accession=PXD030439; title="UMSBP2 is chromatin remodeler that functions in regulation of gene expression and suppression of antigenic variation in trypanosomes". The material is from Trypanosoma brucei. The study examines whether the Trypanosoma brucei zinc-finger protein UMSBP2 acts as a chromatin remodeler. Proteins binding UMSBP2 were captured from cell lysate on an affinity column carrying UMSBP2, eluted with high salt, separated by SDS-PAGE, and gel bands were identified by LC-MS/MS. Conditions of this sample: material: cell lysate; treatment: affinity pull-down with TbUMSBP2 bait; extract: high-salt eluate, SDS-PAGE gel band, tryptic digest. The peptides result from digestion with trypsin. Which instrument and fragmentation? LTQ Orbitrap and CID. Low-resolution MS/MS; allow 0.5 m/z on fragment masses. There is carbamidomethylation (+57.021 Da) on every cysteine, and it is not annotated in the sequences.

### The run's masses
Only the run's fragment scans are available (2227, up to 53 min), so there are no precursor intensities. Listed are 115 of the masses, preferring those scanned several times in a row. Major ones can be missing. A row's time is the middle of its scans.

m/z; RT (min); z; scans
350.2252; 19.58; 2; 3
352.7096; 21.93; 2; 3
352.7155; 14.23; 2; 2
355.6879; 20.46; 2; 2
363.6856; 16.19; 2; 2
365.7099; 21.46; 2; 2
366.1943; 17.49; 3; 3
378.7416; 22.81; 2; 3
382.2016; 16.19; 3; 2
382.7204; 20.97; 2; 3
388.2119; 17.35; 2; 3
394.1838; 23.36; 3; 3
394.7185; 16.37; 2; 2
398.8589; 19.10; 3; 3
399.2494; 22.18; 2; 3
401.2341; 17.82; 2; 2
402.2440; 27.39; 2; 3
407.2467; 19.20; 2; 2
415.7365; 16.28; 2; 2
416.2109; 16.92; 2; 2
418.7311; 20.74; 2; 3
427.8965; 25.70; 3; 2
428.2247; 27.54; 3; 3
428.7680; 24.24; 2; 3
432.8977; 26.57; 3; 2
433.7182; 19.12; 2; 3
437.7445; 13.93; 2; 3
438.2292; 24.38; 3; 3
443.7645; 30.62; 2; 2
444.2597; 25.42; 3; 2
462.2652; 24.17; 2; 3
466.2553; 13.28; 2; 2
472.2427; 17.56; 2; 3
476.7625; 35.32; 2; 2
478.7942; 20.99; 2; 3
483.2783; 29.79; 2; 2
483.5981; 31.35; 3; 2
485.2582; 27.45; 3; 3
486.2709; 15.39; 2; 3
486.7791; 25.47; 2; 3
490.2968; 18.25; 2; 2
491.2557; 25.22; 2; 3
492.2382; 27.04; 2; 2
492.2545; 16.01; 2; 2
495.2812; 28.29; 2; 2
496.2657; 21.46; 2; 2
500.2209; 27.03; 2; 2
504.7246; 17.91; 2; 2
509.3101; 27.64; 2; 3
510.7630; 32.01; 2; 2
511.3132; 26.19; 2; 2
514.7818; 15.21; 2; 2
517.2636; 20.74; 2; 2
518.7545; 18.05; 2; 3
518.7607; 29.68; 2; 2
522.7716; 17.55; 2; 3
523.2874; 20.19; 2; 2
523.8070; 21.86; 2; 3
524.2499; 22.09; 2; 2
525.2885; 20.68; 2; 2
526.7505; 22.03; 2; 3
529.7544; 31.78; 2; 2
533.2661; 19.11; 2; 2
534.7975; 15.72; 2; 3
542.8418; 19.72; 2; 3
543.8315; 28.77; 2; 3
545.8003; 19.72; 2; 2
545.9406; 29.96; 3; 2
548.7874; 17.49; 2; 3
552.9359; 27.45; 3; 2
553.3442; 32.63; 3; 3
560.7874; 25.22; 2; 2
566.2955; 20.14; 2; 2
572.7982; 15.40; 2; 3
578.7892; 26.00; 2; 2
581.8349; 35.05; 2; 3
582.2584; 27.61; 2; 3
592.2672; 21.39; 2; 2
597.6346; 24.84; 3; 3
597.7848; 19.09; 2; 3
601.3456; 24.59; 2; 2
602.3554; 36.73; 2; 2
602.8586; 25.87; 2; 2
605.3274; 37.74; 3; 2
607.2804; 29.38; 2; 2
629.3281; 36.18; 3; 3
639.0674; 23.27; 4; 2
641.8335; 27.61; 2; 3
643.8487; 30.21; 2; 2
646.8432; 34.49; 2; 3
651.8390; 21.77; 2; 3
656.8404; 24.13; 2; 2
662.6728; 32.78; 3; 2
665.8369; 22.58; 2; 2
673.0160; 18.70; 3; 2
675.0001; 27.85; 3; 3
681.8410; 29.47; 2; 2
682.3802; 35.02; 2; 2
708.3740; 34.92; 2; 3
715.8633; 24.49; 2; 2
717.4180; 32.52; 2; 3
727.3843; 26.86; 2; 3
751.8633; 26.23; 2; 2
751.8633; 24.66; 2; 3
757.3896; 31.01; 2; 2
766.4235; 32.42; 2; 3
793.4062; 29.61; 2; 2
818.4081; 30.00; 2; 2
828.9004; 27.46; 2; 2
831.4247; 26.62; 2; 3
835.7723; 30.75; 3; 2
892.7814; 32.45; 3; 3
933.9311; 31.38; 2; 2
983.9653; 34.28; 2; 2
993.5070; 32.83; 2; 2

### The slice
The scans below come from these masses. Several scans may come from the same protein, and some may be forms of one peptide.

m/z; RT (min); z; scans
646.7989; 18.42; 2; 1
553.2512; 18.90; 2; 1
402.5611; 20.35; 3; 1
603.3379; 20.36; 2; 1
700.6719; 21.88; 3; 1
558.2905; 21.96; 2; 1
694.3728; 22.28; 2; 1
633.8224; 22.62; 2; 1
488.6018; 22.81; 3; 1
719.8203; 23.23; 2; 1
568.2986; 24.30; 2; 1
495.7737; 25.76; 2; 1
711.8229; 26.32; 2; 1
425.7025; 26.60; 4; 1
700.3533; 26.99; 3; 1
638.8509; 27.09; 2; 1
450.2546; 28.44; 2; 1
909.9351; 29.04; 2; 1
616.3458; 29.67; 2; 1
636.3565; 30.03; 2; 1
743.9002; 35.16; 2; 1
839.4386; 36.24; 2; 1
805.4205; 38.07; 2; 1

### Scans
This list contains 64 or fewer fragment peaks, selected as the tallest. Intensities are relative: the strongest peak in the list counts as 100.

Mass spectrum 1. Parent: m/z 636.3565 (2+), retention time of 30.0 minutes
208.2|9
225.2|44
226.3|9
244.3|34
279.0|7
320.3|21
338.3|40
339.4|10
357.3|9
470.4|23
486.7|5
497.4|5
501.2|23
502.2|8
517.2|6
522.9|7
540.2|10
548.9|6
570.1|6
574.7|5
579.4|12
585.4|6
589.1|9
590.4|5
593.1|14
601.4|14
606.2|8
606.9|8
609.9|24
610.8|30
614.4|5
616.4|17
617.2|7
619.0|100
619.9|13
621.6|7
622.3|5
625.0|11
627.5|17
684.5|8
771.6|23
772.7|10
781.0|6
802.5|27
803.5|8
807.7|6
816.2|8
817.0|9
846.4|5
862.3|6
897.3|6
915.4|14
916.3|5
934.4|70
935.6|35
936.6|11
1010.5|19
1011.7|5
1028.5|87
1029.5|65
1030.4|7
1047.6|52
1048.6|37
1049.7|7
Rank 1: SHLYSVDLIPK (very strong)
Interpreted peaks: 244.3 y2, 357.3 y3, 470.4 y4, 585.4 y5, 684.5 y6, 771.6 y7, 934.4 y8, 1047.6 y9, 593.1 y10^2, 225.2 b2, 338.3 b3, 501.2 b4, 802.5 b7, 915.4 b8, 1028.5 b9, 320.3 b3-H2O, 1010.5 b9-H2O, 627.5 prec-H2O^2, 502.2 b4 M+1, 772.7 y7 M+1, 803.5 b7 M+1, 916.3 b8 M+1, 935.6 y8 M+1, 1011.7 b9-H2O M+1, 1029.5 b9 M+1, 1048.6 y9 M+1

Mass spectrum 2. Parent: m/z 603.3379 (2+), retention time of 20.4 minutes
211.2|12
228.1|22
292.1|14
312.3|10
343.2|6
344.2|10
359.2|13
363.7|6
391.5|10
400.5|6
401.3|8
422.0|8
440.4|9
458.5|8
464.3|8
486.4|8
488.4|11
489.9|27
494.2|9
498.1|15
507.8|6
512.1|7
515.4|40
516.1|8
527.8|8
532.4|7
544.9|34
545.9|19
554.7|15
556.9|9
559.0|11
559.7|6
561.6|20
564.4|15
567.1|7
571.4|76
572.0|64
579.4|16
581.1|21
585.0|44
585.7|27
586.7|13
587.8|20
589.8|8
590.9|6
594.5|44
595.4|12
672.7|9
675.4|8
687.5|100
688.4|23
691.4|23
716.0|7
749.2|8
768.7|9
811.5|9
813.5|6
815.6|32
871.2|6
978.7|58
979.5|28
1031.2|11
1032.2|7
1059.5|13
Rank 1: VQYKGDGVLAR (very strong)
Interpreted peaks: 359.2 y3, 458.5 y4, 515.4 y5, 687.5 y7, 344.2 y7^2, 815.6 y8, 978.7 y9, 489.9 y9^2, 228.1 b2, 391.5 b3, 691.4 b6, 440.4 y4-H2O, 211.2 b2-NH3, 594.5 prec-H2O^2, 688.4 y7 M+1, 979.5 y9 M+1

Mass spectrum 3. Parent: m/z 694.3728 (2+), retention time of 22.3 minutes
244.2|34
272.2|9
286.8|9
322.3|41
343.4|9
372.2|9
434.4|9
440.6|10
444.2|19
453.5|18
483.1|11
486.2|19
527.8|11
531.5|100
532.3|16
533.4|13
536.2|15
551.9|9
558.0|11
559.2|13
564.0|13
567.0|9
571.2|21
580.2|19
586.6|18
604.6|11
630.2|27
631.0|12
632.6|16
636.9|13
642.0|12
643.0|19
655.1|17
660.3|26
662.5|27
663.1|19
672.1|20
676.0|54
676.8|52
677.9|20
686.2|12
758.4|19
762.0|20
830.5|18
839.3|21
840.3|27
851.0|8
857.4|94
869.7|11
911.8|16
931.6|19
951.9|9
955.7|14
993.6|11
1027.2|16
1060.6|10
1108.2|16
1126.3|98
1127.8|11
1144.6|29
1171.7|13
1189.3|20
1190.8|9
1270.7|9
Rank 1: VVEETEAVSTVPK (very strong)
Interpreted peaks: 244.2 y2, 343.4 y3, 444.2 y4, 531.5 y5, 830.5 y8, 931.6 y9, 1060.6 y10, 758.4 b7, 857.4 b8, 1144.6 b11, 1270.7 y12-H2O, 532.3 y5 M+1

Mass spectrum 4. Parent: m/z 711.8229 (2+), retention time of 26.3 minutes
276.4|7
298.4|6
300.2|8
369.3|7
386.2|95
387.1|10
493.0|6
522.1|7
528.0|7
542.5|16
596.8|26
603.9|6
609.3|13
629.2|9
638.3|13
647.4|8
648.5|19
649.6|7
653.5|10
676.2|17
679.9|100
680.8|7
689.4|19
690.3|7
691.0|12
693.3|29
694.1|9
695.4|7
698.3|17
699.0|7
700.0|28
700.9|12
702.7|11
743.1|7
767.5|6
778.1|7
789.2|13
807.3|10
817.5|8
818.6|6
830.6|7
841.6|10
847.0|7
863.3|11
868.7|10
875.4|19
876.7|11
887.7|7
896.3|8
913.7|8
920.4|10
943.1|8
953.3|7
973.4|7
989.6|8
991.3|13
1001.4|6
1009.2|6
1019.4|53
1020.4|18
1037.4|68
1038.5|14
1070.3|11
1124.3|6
Rank 1: ETMGEGEFGVPNR (very strong)
Interpreted peaks: 386.2 y3, 689.4 y6, 875.4 y8, 596.8 y11^2, 647.4 y12^2, 1037.4 b10, 863.3 b8-H2O, 920.4 b9-H2O, 1019.4 b10-H2O, 702.7 prec-H2O^2, 387.1 y3 M+1, 690.3 y6 M+1, 1020.4 b10-H2O M+1, 1038.5 b10 M+1

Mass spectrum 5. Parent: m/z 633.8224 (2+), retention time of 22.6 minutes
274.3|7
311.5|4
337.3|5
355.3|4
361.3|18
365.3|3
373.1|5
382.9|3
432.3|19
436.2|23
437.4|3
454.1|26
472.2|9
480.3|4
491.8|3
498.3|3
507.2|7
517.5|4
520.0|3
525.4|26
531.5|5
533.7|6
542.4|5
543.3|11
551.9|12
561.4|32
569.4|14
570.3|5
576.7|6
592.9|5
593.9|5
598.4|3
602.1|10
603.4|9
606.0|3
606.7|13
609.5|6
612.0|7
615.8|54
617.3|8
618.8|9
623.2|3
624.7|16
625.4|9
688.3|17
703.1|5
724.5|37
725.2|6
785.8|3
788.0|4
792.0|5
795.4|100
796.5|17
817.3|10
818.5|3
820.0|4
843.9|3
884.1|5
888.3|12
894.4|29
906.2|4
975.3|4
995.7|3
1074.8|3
Rank 1: EAATVAYEASVR (very strong)
Interpreted peaks: 274.3 y2, 361.3 y3, 432.3 y4, 561.4 y5, 724.5 y6, 795.4 y7, 894.4 y8, 569.4 y11^2, 373.1 b4, 472.2 b5, 543.3 b6, 355.3 b4-H2O, 454.1 b5-H2O, 525.4 b6-H2O, 688.3 b7-H2O, 817.3 b8-H2O, 888.3 b9-H2O, 975.3 b10-H2O, 624.7 prec-H2O^2, 796.5 y7 M+1, 818.5 b8-H2O M+1

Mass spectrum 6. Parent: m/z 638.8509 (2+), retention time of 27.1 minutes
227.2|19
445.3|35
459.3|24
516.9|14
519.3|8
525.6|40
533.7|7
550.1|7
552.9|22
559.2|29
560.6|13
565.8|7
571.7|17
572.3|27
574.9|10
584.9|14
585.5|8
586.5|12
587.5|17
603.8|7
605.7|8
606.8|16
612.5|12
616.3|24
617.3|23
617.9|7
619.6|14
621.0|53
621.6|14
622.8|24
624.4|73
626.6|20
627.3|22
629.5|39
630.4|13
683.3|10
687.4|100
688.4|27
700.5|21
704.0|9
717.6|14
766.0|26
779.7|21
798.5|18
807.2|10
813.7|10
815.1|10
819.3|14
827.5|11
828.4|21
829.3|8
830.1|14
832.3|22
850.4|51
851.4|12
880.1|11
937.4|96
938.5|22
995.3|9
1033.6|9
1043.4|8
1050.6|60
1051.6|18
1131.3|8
Rank 1: LLLSYGANPNSK (very strong)
Interpreted peaks: 445.3 y4, 559.2 y5, 687.4 y7, 850.4 y8, 937.4 y9, 1050.6 y10, 525.6 y10^2, 227.2 b2, 1043.4 b10, 572.3 b5-H2O, 700.5 b7-H2O, 832.3 b8 or y8-H2O, 629.5 prec-H2O^2, 688.4 y7 M+1, 851.4 y8 M+1, 938.5 y9 M+1, 1051.6 y10 M+1

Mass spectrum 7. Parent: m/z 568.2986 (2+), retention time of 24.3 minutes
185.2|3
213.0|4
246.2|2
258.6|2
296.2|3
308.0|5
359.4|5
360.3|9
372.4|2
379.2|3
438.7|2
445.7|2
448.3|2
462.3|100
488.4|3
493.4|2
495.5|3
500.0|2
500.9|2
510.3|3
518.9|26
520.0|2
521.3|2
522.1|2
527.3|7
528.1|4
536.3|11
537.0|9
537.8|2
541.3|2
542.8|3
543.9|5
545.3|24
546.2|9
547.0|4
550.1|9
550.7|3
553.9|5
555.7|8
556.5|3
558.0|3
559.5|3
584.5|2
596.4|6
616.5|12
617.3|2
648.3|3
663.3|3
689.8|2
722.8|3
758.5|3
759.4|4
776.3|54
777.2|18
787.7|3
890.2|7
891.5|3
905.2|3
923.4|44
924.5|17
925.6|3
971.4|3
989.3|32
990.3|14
Rank 1: VLM[Oxidation]CAGELVK (very strong)
Interpreted peaks: 246.2 y2, 488.4 y4, 545.3 y5, 616.5 y6, 776.3 y7, 923.4 y8, 462.3 y8^2, 518.9 y9^2, 360.3 b3, 648.3 b6, 890.2 b8, 989.3 b9, 527.3 y5-H2O, 971.4 b9-H2O, 185.2 a2, 546.2 y5 M+1, 617.3 y6 M+1, 924.5 y8 M+1, 990.3 b9 M+1

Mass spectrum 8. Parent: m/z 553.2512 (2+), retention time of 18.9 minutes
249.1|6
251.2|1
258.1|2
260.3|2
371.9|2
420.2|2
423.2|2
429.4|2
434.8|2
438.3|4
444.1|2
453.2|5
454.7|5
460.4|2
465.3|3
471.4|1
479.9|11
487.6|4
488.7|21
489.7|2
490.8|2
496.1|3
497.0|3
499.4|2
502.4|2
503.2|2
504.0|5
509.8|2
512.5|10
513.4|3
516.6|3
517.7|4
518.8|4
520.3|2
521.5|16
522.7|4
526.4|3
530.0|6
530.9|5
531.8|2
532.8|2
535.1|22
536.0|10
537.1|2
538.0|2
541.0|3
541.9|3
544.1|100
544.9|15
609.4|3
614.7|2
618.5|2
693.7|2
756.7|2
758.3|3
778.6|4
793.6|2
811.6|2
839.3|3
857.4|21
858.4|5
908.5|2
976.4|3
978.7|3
Rank 1: TM[Oxidation]TM[Oxidation]ADLYK (very strong)
Interpreted peaks: 423.2 y3, 609.4 y5, 857.4 y7, 249.1 b2, 839.3 y7-H2O, 544.1 prec-H2O^2, 858.4 y7 M+1

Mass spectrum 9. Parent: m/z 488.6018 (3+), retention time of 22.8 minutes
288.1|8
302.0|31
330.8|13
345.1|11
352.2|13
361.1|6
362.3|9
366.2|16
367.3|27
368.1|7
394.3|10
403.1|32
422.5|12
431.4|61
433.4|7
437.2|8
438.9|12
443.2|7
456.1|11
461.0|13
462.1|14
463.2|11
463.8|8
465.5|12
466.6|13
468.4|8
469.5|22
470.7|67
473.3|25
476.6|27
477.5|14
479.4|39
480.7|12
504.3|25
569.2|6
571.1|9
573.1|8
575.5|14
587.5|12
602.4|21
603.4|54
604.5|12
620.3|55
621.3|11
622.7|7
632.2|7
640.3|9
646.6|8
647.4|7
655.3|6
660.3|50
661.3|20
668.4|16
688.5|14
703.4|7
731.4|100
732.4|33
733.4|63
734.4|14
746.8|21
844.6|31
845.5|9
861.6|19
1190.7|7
Rank 1: RFEAVGALEESKK (very strong)
Interpreted peaks: 362.3 y3, 620.3 y5, 733.4 y6, 367.3 y6^2, 403.1 y7^2, 861.6 y8, 431.4 y8^2, 288.1 y8^3, 480.7 y9^2, 433.4 b3, 504.3 b4, 603.4 b5, 302.0 b5^2, 660.3 b6, 330.8 b6^2, 731.4 b7, 366.2 b7^2, 844.6 b8, 473.3 y4-H2O, 602.4 y5-H2O, 604.5 b5 M+1, 621.3 y5 M+1, 661.3 b6 M+1, 732.4 b7 M+1, 734.4 y6 M+1, 845.5 b8 M+1

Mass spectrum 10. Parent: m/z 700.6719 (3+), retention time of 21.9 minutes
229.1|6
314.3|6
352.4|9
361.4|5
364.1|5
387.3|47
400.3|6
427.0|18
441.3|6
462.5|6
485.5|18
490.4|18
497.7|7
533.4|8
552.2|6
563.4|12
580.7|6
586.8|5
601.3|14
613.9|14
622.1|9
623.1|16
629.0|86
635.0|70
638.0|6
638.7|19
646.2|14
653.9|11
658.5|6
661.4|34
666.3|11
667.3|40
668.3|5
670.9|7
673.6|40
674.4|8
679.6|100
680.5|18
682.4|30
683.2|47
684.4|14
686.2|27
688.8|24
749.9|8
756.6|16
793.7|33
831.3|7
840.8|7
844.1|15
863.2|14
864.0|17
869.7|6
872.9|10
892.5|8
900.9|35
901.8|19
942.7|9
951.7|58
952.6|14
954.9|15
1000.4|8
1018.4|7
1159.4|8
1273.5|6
Rank 1: TPTGGTAAHFAASM[Oxidation]GHVDTVR (very strong)
Interpreted peaks: 490.4 y4, 1159.4 y11, 387.3 y11^3, 653.9 y12^2, 793.7 y15^2, 844.1 y16^2, 872.9 y17^2, 900.9 y18^2, 601.3 y18^3, 951.7 y19^2, 635.0 y19^3, 667.3 y20^3, 756.6 b16^2, 462.5 b10-H2O^2, 497.7 b11-H2O^2, 533.4 b12-H2O^2, 1000.4 y20^2 or y9-NH3

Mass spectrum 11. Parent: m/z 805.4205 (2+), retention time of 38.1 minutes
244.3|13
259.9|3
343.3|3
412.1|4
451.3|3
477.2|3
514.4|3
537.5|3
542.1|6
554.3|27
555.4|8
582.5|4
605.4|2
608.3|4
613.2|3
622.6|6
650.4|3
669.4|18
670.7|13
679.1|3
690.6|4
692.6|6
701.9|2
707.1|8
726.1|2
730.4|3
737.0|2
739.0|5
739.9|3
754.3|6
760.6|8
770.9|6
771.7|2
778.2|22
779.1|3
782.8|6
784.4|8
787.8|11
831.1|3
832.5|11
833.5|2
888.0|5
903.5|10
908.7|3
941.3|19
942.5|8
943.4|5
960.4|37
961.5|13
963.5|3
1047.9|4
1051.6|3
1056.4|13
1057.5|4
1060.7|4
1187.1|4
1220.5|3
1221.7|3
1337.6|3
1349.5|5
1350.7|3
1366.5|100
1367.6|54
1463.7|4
Rank 1: LFEFIGAYDPNVPK (very strong)
Interpreted peaks: 244.3 y2, 343.3 y3, 554.3 y5, 669.4 y6, 832.5 y7, 903.5 y8, 960.4 y9, 1220.5 y11, 650.4 b5, 707.1 b6, 778.2 b7, 941.3 b8, 1056.4 b9, 1366.5 b12, 1463.7 b13, 555.4 y5 M+1, 779.1 b7 M+1, 833.5 y7 M+1, 961.5 y9 M+1, 1057.5 b9 M+1, 1367.6 b12 M+1

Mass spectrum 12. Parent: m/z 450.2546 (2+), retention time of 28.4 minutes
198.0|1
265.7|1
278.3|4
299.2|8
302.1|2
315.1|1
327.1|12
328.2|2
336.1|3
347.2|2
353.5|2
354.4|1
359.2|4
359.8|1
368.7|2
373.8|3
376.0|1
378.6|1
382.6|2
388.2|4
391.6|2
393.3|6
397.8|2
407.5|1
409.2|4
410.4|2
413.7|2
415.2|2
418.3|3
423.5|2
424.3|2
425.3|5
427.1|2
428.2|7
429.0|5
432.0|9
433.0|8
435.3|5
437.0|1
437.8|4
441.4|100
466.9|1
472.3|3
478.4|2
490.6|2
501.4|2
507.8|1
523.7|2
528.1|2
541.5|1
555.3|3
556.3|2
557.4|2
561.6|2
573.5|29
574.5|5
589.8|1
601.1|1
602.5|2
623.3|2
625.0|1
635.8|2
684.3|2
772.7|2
Rank 1: YYTLAIR (weak)
Interpreted peaks: 359.2 y3, 472.3 y4, 573.5 y5, 327.1 b2, 428.2 b3, 299.2 a2, 441.4 prec-H2O^2, 574.5 y5 M+1

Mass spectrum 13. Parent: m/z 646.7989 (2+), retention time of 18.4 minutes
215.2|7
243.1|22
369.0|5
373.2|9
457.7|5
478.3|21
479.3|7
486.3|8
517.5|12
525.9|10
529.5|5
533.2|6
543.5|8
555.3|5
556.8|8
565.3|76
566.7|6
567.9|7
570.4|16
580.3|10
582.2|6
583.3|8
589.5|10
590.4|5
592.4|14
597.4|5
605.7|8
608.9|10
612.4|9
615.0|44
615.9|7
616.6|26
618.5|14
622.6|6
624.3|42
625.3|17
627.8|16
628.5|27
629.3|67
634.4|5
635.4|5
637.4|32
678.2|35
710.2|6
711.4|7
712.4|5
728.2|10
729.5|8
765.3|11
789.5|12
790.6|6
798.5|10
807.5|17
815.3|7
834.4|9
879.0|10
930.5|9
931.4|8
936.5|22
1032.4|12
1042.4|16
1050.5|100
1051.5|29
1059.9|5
Rank 1: LENEELSDESK (very strong)
Interpreted peaks: 478.3 y4, 565.3 y5, 678.2 y6, 807.5 y7, 936.5 y8, 1050.5 y9, 525.9 y9^2, 243.1 b2, 486.3 b4, 728.2 b6, 815.3 b7, 930.5 b8, 1032.4 y9-H2O, 597.4 b5-H2O, 710.2 b6-H2O, 711.4 b6-NH3, 1042.4 b9-NH3, 215.2 a2, 637.4 prec-H2O^2, 479.3 y4 M+1, 1051.5 y9 M+1

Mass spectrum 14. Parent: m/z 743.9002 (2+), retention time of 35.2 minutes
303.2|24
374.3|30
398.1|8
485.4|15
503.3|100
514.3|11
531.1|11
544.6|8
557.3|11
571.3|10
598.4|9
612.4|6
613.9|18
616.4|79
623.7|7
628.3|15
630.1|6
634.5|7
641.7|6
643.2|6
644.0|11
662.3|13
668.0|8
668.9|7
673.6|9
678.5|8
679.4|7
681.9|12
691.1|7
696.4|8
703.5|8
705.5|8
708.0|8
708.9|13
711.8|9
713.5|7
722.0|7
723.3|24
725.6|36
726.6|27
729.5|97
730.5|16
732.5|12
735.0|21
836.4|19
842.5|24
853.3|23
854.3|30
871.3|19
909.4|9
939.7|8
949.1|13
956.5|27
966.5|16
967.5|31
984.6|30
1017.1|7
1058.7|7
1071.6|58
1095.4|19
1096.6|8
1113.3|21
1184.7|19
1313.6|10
Rank 1: SNTIDNILLEAQR (very strong)
Interpreted peaks: 374.3 y3, 503.3 y4, 616.4 y5, 729.5 y6, 842.5 y7, 956.5 y8, 1071.6 y9, 1184.7 y10, 984.6 b9, 598.4 y5-H2O, 939.7 y8-NH3, 634.5 y11-H2O^2, 398.1 b4-H2O, 514.3 b5-NH3, 628.3 b6-NH3, 966.5 b9-H2O, 1096.6 b10-NH3, 303.2 b3 or y2, 735.0 prec-H2O^2, 730.5 y6 M+1

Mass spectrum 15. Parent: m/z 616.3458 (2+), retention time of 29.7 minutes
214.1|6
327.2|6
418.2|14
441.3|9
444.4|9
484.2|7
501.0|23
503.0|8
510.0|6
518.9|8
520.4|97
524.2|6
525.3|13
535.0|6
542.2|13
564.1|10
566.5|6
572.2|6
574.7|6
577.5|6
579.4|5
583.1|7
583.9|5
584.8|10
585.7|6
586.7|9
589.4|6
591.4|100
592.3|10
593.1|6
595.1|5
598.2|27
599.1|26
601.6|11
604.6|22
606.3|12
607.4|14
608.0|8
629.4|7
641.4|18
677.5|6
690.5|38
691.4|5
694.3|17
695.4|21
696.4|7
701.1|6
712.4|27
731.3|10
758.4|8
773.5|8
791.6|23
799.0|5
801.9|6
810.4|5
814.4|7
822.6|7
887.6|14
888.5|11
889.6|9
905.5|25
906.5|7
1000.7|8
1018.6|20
Rank 1: VNINTVAPFTR (very strong)
Interpreted peaks: 520.4 y4, 591.4 y5, 690.5 y6, 905.5 y8, 1018.6 y9, 510.0 y9^2, 214.1 b2, 327.2 b3, 441.3 b4, 542.2 b5, 641.4 b6, 712.4 b7, 887.6 y8-H2O, 525.3 b5-NH3, 694.3 b7-H2O, 695.4 b7-NH3, 791.6 y7 or b8-H2O, 607.4 prec-H2O^2, 592.3 y5 M+1, 691.4 y6 M+1, 696.4 b7-NH3 M+1, 906.5 y8 M+1

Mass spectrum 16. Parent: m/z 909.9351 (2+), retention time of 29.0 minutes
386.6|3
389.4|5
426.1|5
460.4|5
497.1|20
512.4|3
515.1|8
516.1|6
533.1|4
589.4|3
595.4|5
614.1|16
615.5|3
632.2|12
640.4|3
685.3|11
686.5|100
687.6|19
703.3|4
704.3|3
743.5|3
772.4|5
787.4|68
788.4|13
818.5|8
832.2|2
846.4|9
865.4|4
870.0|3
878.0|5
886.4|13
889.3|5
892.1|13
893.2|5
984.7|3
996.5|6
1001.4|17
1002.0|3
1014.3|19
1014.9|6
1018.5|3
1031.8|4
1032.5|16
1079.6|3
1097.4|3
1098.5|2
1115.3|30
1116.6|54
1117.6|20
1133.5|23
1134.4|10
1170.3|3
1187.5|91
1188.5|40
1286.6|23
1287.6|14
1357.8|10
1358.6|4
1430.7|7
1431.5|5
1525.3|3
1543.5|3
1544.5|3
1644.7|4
Rank 1: ECATAVADDVTPEALTR (very strong)
Interpreted peaks: 389.4 y3, 589.4 y5, 686.5 y6, 787.4 y7, 886.4 y8, 1001.4 y9, 1116.6 y10, 1187.5 y11, 1286.6 y12, 1357.8 y13, 533.1 b5, 632.2 b6, 703.3 b7, 818.5 b8, 1032.5 b10, 1133.5 b11, 1644.7 b16, 515.1 b5-H2O, 685.3 b7-H2O, 1014.3 b10-H2O, 687.6 y6 M+1, 788.4 y7 M+1, 1117.6 y10 M+1, 1134.4 b11 M+1, 1188.5 y11 M+1, 1287.6 y12 M+1, 1358.6 y13 M+1

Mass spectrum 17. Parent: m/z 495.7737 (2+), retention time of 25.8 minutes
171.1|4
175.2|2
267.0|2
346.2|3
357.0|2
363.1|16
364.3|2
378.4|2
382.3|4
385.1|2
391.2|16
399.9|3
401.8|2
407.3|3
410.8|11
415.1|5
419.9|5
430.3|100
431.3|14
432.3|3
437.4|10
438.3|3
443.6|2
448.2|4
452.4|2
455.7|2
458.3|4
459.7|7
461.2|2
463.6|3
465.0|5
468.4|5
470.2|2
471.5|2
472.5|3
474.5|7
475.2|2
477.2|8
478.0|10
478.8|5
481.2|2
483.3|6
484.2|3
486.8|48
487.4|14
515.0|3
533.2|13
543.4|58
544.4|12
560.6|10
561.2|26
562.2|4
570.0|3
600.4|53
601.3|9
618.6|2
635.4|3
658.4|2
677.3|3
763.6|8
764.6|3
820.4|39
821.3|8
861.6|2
Rank 1: GIGYGIPSAR (very strong)
Interpreted peaks: 175.2 y1, 430.3 y4, 543.4 y5, 600.4 y6, 763.6 y7, 382.3 y7^2, 820.4 y8, 410.8 y8^2, 171.1 b2, 391.2 b4, 448.2 b5, 561.2 b6, 658.4 b7, 486.8 prec-H2O^2, 431.3 y4 M+1, 544.4 y5 M+1, 562.2 b6 M+1, 601.3 y6 M+1, 764.6 y7 M+1, 821.3 y8 M+1

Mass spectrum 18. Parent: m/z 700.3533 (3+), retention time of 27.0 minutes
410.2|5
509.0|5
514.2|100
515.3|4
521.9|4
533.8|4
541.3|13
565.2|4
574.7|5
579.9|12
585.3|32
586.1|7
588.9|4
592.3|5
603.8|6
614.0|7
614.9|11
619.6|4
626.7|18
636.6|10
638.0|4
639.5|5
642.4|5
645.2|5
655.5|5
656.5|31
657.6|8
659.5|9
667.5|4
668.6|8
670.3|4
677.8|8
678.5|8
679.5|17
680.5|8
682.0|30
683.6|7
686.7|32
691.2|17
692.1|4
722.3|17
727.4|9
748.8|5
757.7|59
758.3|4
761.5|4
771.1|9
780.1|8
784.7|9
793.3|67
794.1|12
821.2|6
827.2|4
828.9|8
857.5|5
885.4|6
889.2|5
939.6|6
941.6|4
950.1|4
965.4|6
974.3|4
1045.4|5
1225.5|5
Rank 1: AVASLVTDEASEQAAAAPQNR (very strong)
Interpreted peaks: 514.2 y4, 585.3 y5, 656.5 y6, 727.4 y7, 780.1 y15^2, 541.3 b6, 642.4 b7, 686.7 b14^2, 722.3 b15^2, 793.3 b17^2, 771.1 y15-H2O^2, 784.7 b17-H2O^2, 757.7 b16^2 or b8, 515.3 y4 M+1, 657.6 y6 M+1

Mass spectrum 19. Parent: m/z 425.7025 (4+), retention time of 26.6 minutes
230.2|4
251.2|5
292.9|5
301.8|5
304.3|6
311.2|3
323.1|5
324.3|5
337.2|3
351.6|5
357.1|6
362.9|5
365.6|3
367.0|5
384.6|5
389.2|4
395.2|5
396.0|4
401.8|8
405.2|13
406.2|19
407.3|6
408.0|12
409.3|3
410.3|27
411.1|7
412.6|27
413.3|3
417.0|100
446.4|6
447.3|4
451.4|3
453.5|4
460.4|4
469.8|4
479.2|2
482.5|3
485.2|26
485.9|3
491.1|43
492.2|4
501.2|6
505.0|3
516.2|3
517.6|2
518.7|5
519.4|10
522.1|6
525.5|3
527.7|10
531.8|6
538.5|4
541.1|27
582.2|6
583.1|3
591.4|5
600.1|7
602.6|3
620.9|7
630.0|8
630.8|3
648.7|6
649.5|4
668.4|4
Rank 1: no confident match

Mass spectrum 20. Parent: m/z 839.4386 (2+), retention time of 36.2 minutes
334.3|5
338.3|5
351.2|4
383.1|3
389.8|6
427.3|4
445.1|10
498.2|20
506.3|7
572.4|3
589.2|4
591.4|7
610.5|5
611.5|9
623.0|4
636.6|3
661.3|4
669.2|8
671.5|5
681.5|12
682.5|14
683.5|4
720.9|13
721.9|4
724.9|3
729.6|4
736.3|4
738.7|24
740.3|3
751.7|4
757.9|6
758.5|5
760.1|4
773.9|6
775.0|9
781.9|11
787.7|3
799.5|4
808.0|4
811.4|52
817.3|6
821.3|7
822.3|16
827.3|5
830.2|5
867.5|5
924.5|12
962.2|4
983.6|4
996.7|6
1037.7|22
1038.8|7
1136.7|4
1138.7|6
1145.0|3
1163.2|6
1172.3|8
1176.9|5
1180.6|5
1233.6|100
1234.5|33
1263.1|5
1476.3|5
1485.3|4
Rank 1: TTNQPVLIEALCYR (very strong)
Interpreted peaks: 338.3 y2, 498.2 y3, 611.5 y4, 682.5 y5, 811.4 y6, 924.5 y7, 1037.7 y8, 1136.7 y9, 1233.6 y10, 681.5 y11^2, 738.7 y12^2, 445.1 b4, 867.5 b8, 996.7 b9, 1180.6 b11, 427.3 b4-H2O, 683.5 y5 M+1, 1038.8 y8 M+1, 1234.5 y10 M+1

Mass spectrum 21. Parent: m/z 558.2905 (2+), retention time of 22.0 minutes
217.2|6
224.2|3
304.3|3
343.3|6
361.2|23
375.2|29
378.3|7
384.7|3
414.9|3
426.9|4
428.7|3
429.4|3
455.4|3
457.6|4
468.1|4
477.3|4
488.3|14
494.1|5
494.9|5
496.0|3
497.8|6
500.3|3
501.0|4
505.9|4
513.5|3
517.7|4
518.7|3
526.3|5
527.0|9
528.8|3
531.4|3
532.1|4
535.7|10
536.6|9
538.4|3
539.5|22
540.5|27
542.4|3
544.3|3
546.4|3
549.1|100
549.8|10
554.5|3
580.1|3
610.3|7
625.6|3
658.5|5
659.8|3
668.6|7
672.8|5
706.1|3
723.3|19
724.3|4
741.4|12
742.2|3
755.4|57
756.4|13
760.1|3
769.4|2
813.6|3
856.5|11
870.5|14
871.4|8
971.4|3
Rank 1: SGDTPVAIAER (very strong)
Interpreted peaks: 304.3 y2, 375.2 y3, 488.3 y4, 658.5 y6, 755.4 y7, 856.5 y8, 361.2 b4, 741.4 b8, 343.3 b4-H2O, 610.3 b7-H2O, 723.3 b8-H2O, 549.1 prec-H2O^2, 724.3 b8-H2O M+1, 742.2 b8 M+1, 756.4 y7 M+1

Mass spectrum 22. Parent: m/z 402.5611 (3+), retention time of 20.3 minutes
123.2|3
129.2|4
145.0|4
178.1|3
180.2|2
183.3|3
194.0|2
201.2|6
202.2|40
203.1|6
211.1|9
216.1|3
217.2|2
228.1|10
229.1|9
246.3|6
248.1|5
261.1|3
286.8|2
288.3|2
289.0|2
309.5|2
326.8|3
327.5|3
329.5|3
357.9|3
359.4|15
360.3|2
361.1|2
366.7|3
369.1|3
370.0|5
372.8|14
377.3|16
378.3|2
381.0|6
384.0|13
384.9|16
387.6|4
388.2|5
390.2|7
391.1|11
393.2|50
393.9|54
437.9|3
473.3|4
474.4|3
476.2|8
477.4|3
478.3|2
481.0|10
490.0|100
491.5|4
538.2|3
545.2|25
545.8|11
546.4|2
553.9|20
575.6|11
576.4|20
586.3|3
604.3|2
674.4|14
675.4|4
The same neutral mass as scan 2, in a different charge state and at about the same time. Shared peaks include scan 2's b2, b3, y3 and y9^2.
Rank 1: VQYKGDGVLAR (strong)
Interpreted peaks: 246.3 y2, 359.4 y3, 490.0 y9^2, 553.9 y10^2, 228.1 b2, 391.1 b3, 576.4 b5, 211.1 b2-NH3, 481.0 b9^2 or y9-H2O^2, 360.3 y3 M+1

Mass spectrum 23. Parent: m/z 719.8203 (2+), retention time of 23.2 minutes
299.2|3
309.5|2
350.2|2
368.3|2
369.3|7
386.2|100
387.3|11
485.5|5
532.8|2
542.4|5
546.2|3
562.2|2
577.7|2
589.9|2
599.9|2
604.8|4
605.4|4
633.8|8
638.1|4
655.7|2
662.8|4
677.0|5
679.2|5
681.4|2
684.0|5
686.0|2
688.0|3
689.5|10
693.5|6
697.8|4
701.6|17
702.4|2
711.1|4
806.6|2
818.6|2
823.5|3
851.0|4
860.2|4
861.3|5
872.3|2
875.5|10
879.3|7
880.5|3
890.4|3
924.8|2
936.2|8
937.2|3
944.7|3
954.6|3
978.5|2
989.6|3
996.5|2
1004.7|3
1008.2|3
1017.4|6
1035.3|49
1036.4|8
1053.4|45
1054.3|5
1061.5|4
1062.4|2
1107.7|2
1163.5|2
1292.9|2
Relative to scan 4, this peptide measures about 15.99 Da heavier. Recurring here: scan 4's y3, y6 and y8. Moved by the same mass, divided by the ion's charge: scan 4's b10 to 1053.4, y11^2 to 604.8.
Rank 1: ETM[Oxidation]GEGEFGVPNR (very strong)
Interpreted peaks: 386.2 y3, 485.5 y4, 542.4 y5, 689.5 y6, 875.5 y8, 1004.7 y9, 604.8 y11^2, 1053.4 b10, 368.3 y3-H2O, 369.3 y3-NH3, 546.2 b5-H2O, 879.3 b8-H2O, 350.2 a3, 387.3 y3 M+1, 880.5 b8-H2O M+1, 1054.3 b10 M+1

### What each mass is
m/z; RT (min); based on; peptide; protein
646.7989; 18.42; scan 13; LENEELSDESK; 2-oxoisovalerate dehydrogenase subunit alpha (Q38CH4)
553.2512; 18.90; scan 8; TM[Oxidation]TM[Oxidation]ADLYK; Tb03.48K5.180
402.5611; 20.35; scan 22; VQYKGDGVLAR; 2-oxoisovalerate dehydrogenase subunit alpha (Q38CH4)
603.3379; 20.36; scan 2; VQYKGDGVLAR; 2-oxoisovalerate dehydrogenase subunit alpha (Q38CH4)
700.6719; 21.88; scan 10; TPTGGTAAHFAASM[Oxidation]GHVDTVR; Ankyrin repeat protein (Q385S7)
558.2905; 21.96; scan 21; SGDTPVAIAER; Ankyrin repeat protein (Q385S7)
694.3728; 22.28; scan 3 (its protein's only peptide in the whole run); VVEETEAVSTVPK; Tb07.26A24.280 (rests on one peptide)
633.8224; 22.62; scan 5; EAATVAYEASVR; Tb05.45E22.280
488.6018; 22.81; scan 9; RFEAVGALEESKK; Tb05.45E22.280
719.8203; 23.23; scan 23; ETM[Oxidation]GEGEFGVPNR; Procyclic form surface glycoprotein (Q389L7)
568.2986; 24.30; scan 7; VLM[Oxidation]CAGELVK; Tb03.48K5.180
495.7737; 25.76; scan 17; GIGYGIPSAR; 2-oxoisovalerate dehydrogenase subunit alpha (Q38CH4)
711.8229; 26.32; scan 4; ETMGEGEFGVPNR; Procyclic form surface glycoprotein (Q389L7)
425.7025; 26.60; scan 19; unassigned; -
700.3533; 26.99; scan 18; AVASLVTDEASEQAAAAPQNR; Tb03.27F10.360
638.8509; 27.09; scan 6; LLLSYGANPNSK; Ankyrin repeat protein (Q385S7)
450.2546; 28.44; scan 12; YYTLAIR (only a guess); Ankyrin repeat protein (Q385S7), if the peptide is right
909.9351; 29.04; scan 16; ECATAVADDVTPEALTR; Tb05.45E22.280
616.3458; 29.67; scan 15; VNINTVAPFTR; Procyclic form surface glycoprotein (Q389L7)
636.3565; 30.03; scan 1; SHLYSVDLIPK; Tb03.48K5.180
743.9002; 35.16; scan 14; SNTIDNILLEAQR; 2-oxoisovalerate dehydrogenase subunit alpha (Q38CH4)
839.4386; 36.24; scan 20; TTNQPVLIEALCYR; 2-oxoisovalerate dehydrogenase subunit alpha (Q38CH4)
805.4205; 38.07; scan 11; LFEFIGAYDPNVPK; Tb03.48K5.180

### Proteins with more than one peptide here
- Scans 1, 7, 8 and 11: 4 peptides of Rab GDP dissociation inhibitor (Tb03.48K5.180, Q582R7). These scans cover residues 67-87, 142-155 and 164-172 of its 445 residues.
- Scans 2, 13, 14, 17, 20 and 22: 5 peptides of 2-oxoisovalerate dehydrogenase subunit alpha (Tb10.70.7550, Q38CH4). These scans cover residues 82-94, 195-205, 254-274 and 296-309 of its 416 residues.
- Scans 4, 15 and 23: 2 peptides of Procyclic form surface glycoprotein (Tb10.26.0790, Q389L7). These scans cover residues 111-121 and 249-261 of its 425 residues.
- Scans 5, 9 and 16: 3 peptides of Trypanosoma glutamic acid/alanine-rich protein domain-containing protein (Tb05.45E22.280, Q57Z47). These scans cover residues 56-68, 100-111 and 159-175 of its 272 residues.
- Scans 6, 10 and 21: 3 peptides of Ankyrin repeat protein (Tb11.02.2520, Q385S7). These scans cover residues 107-127, 229-240 and 243-253 of its 392 residues. Scan 12 may belong here too.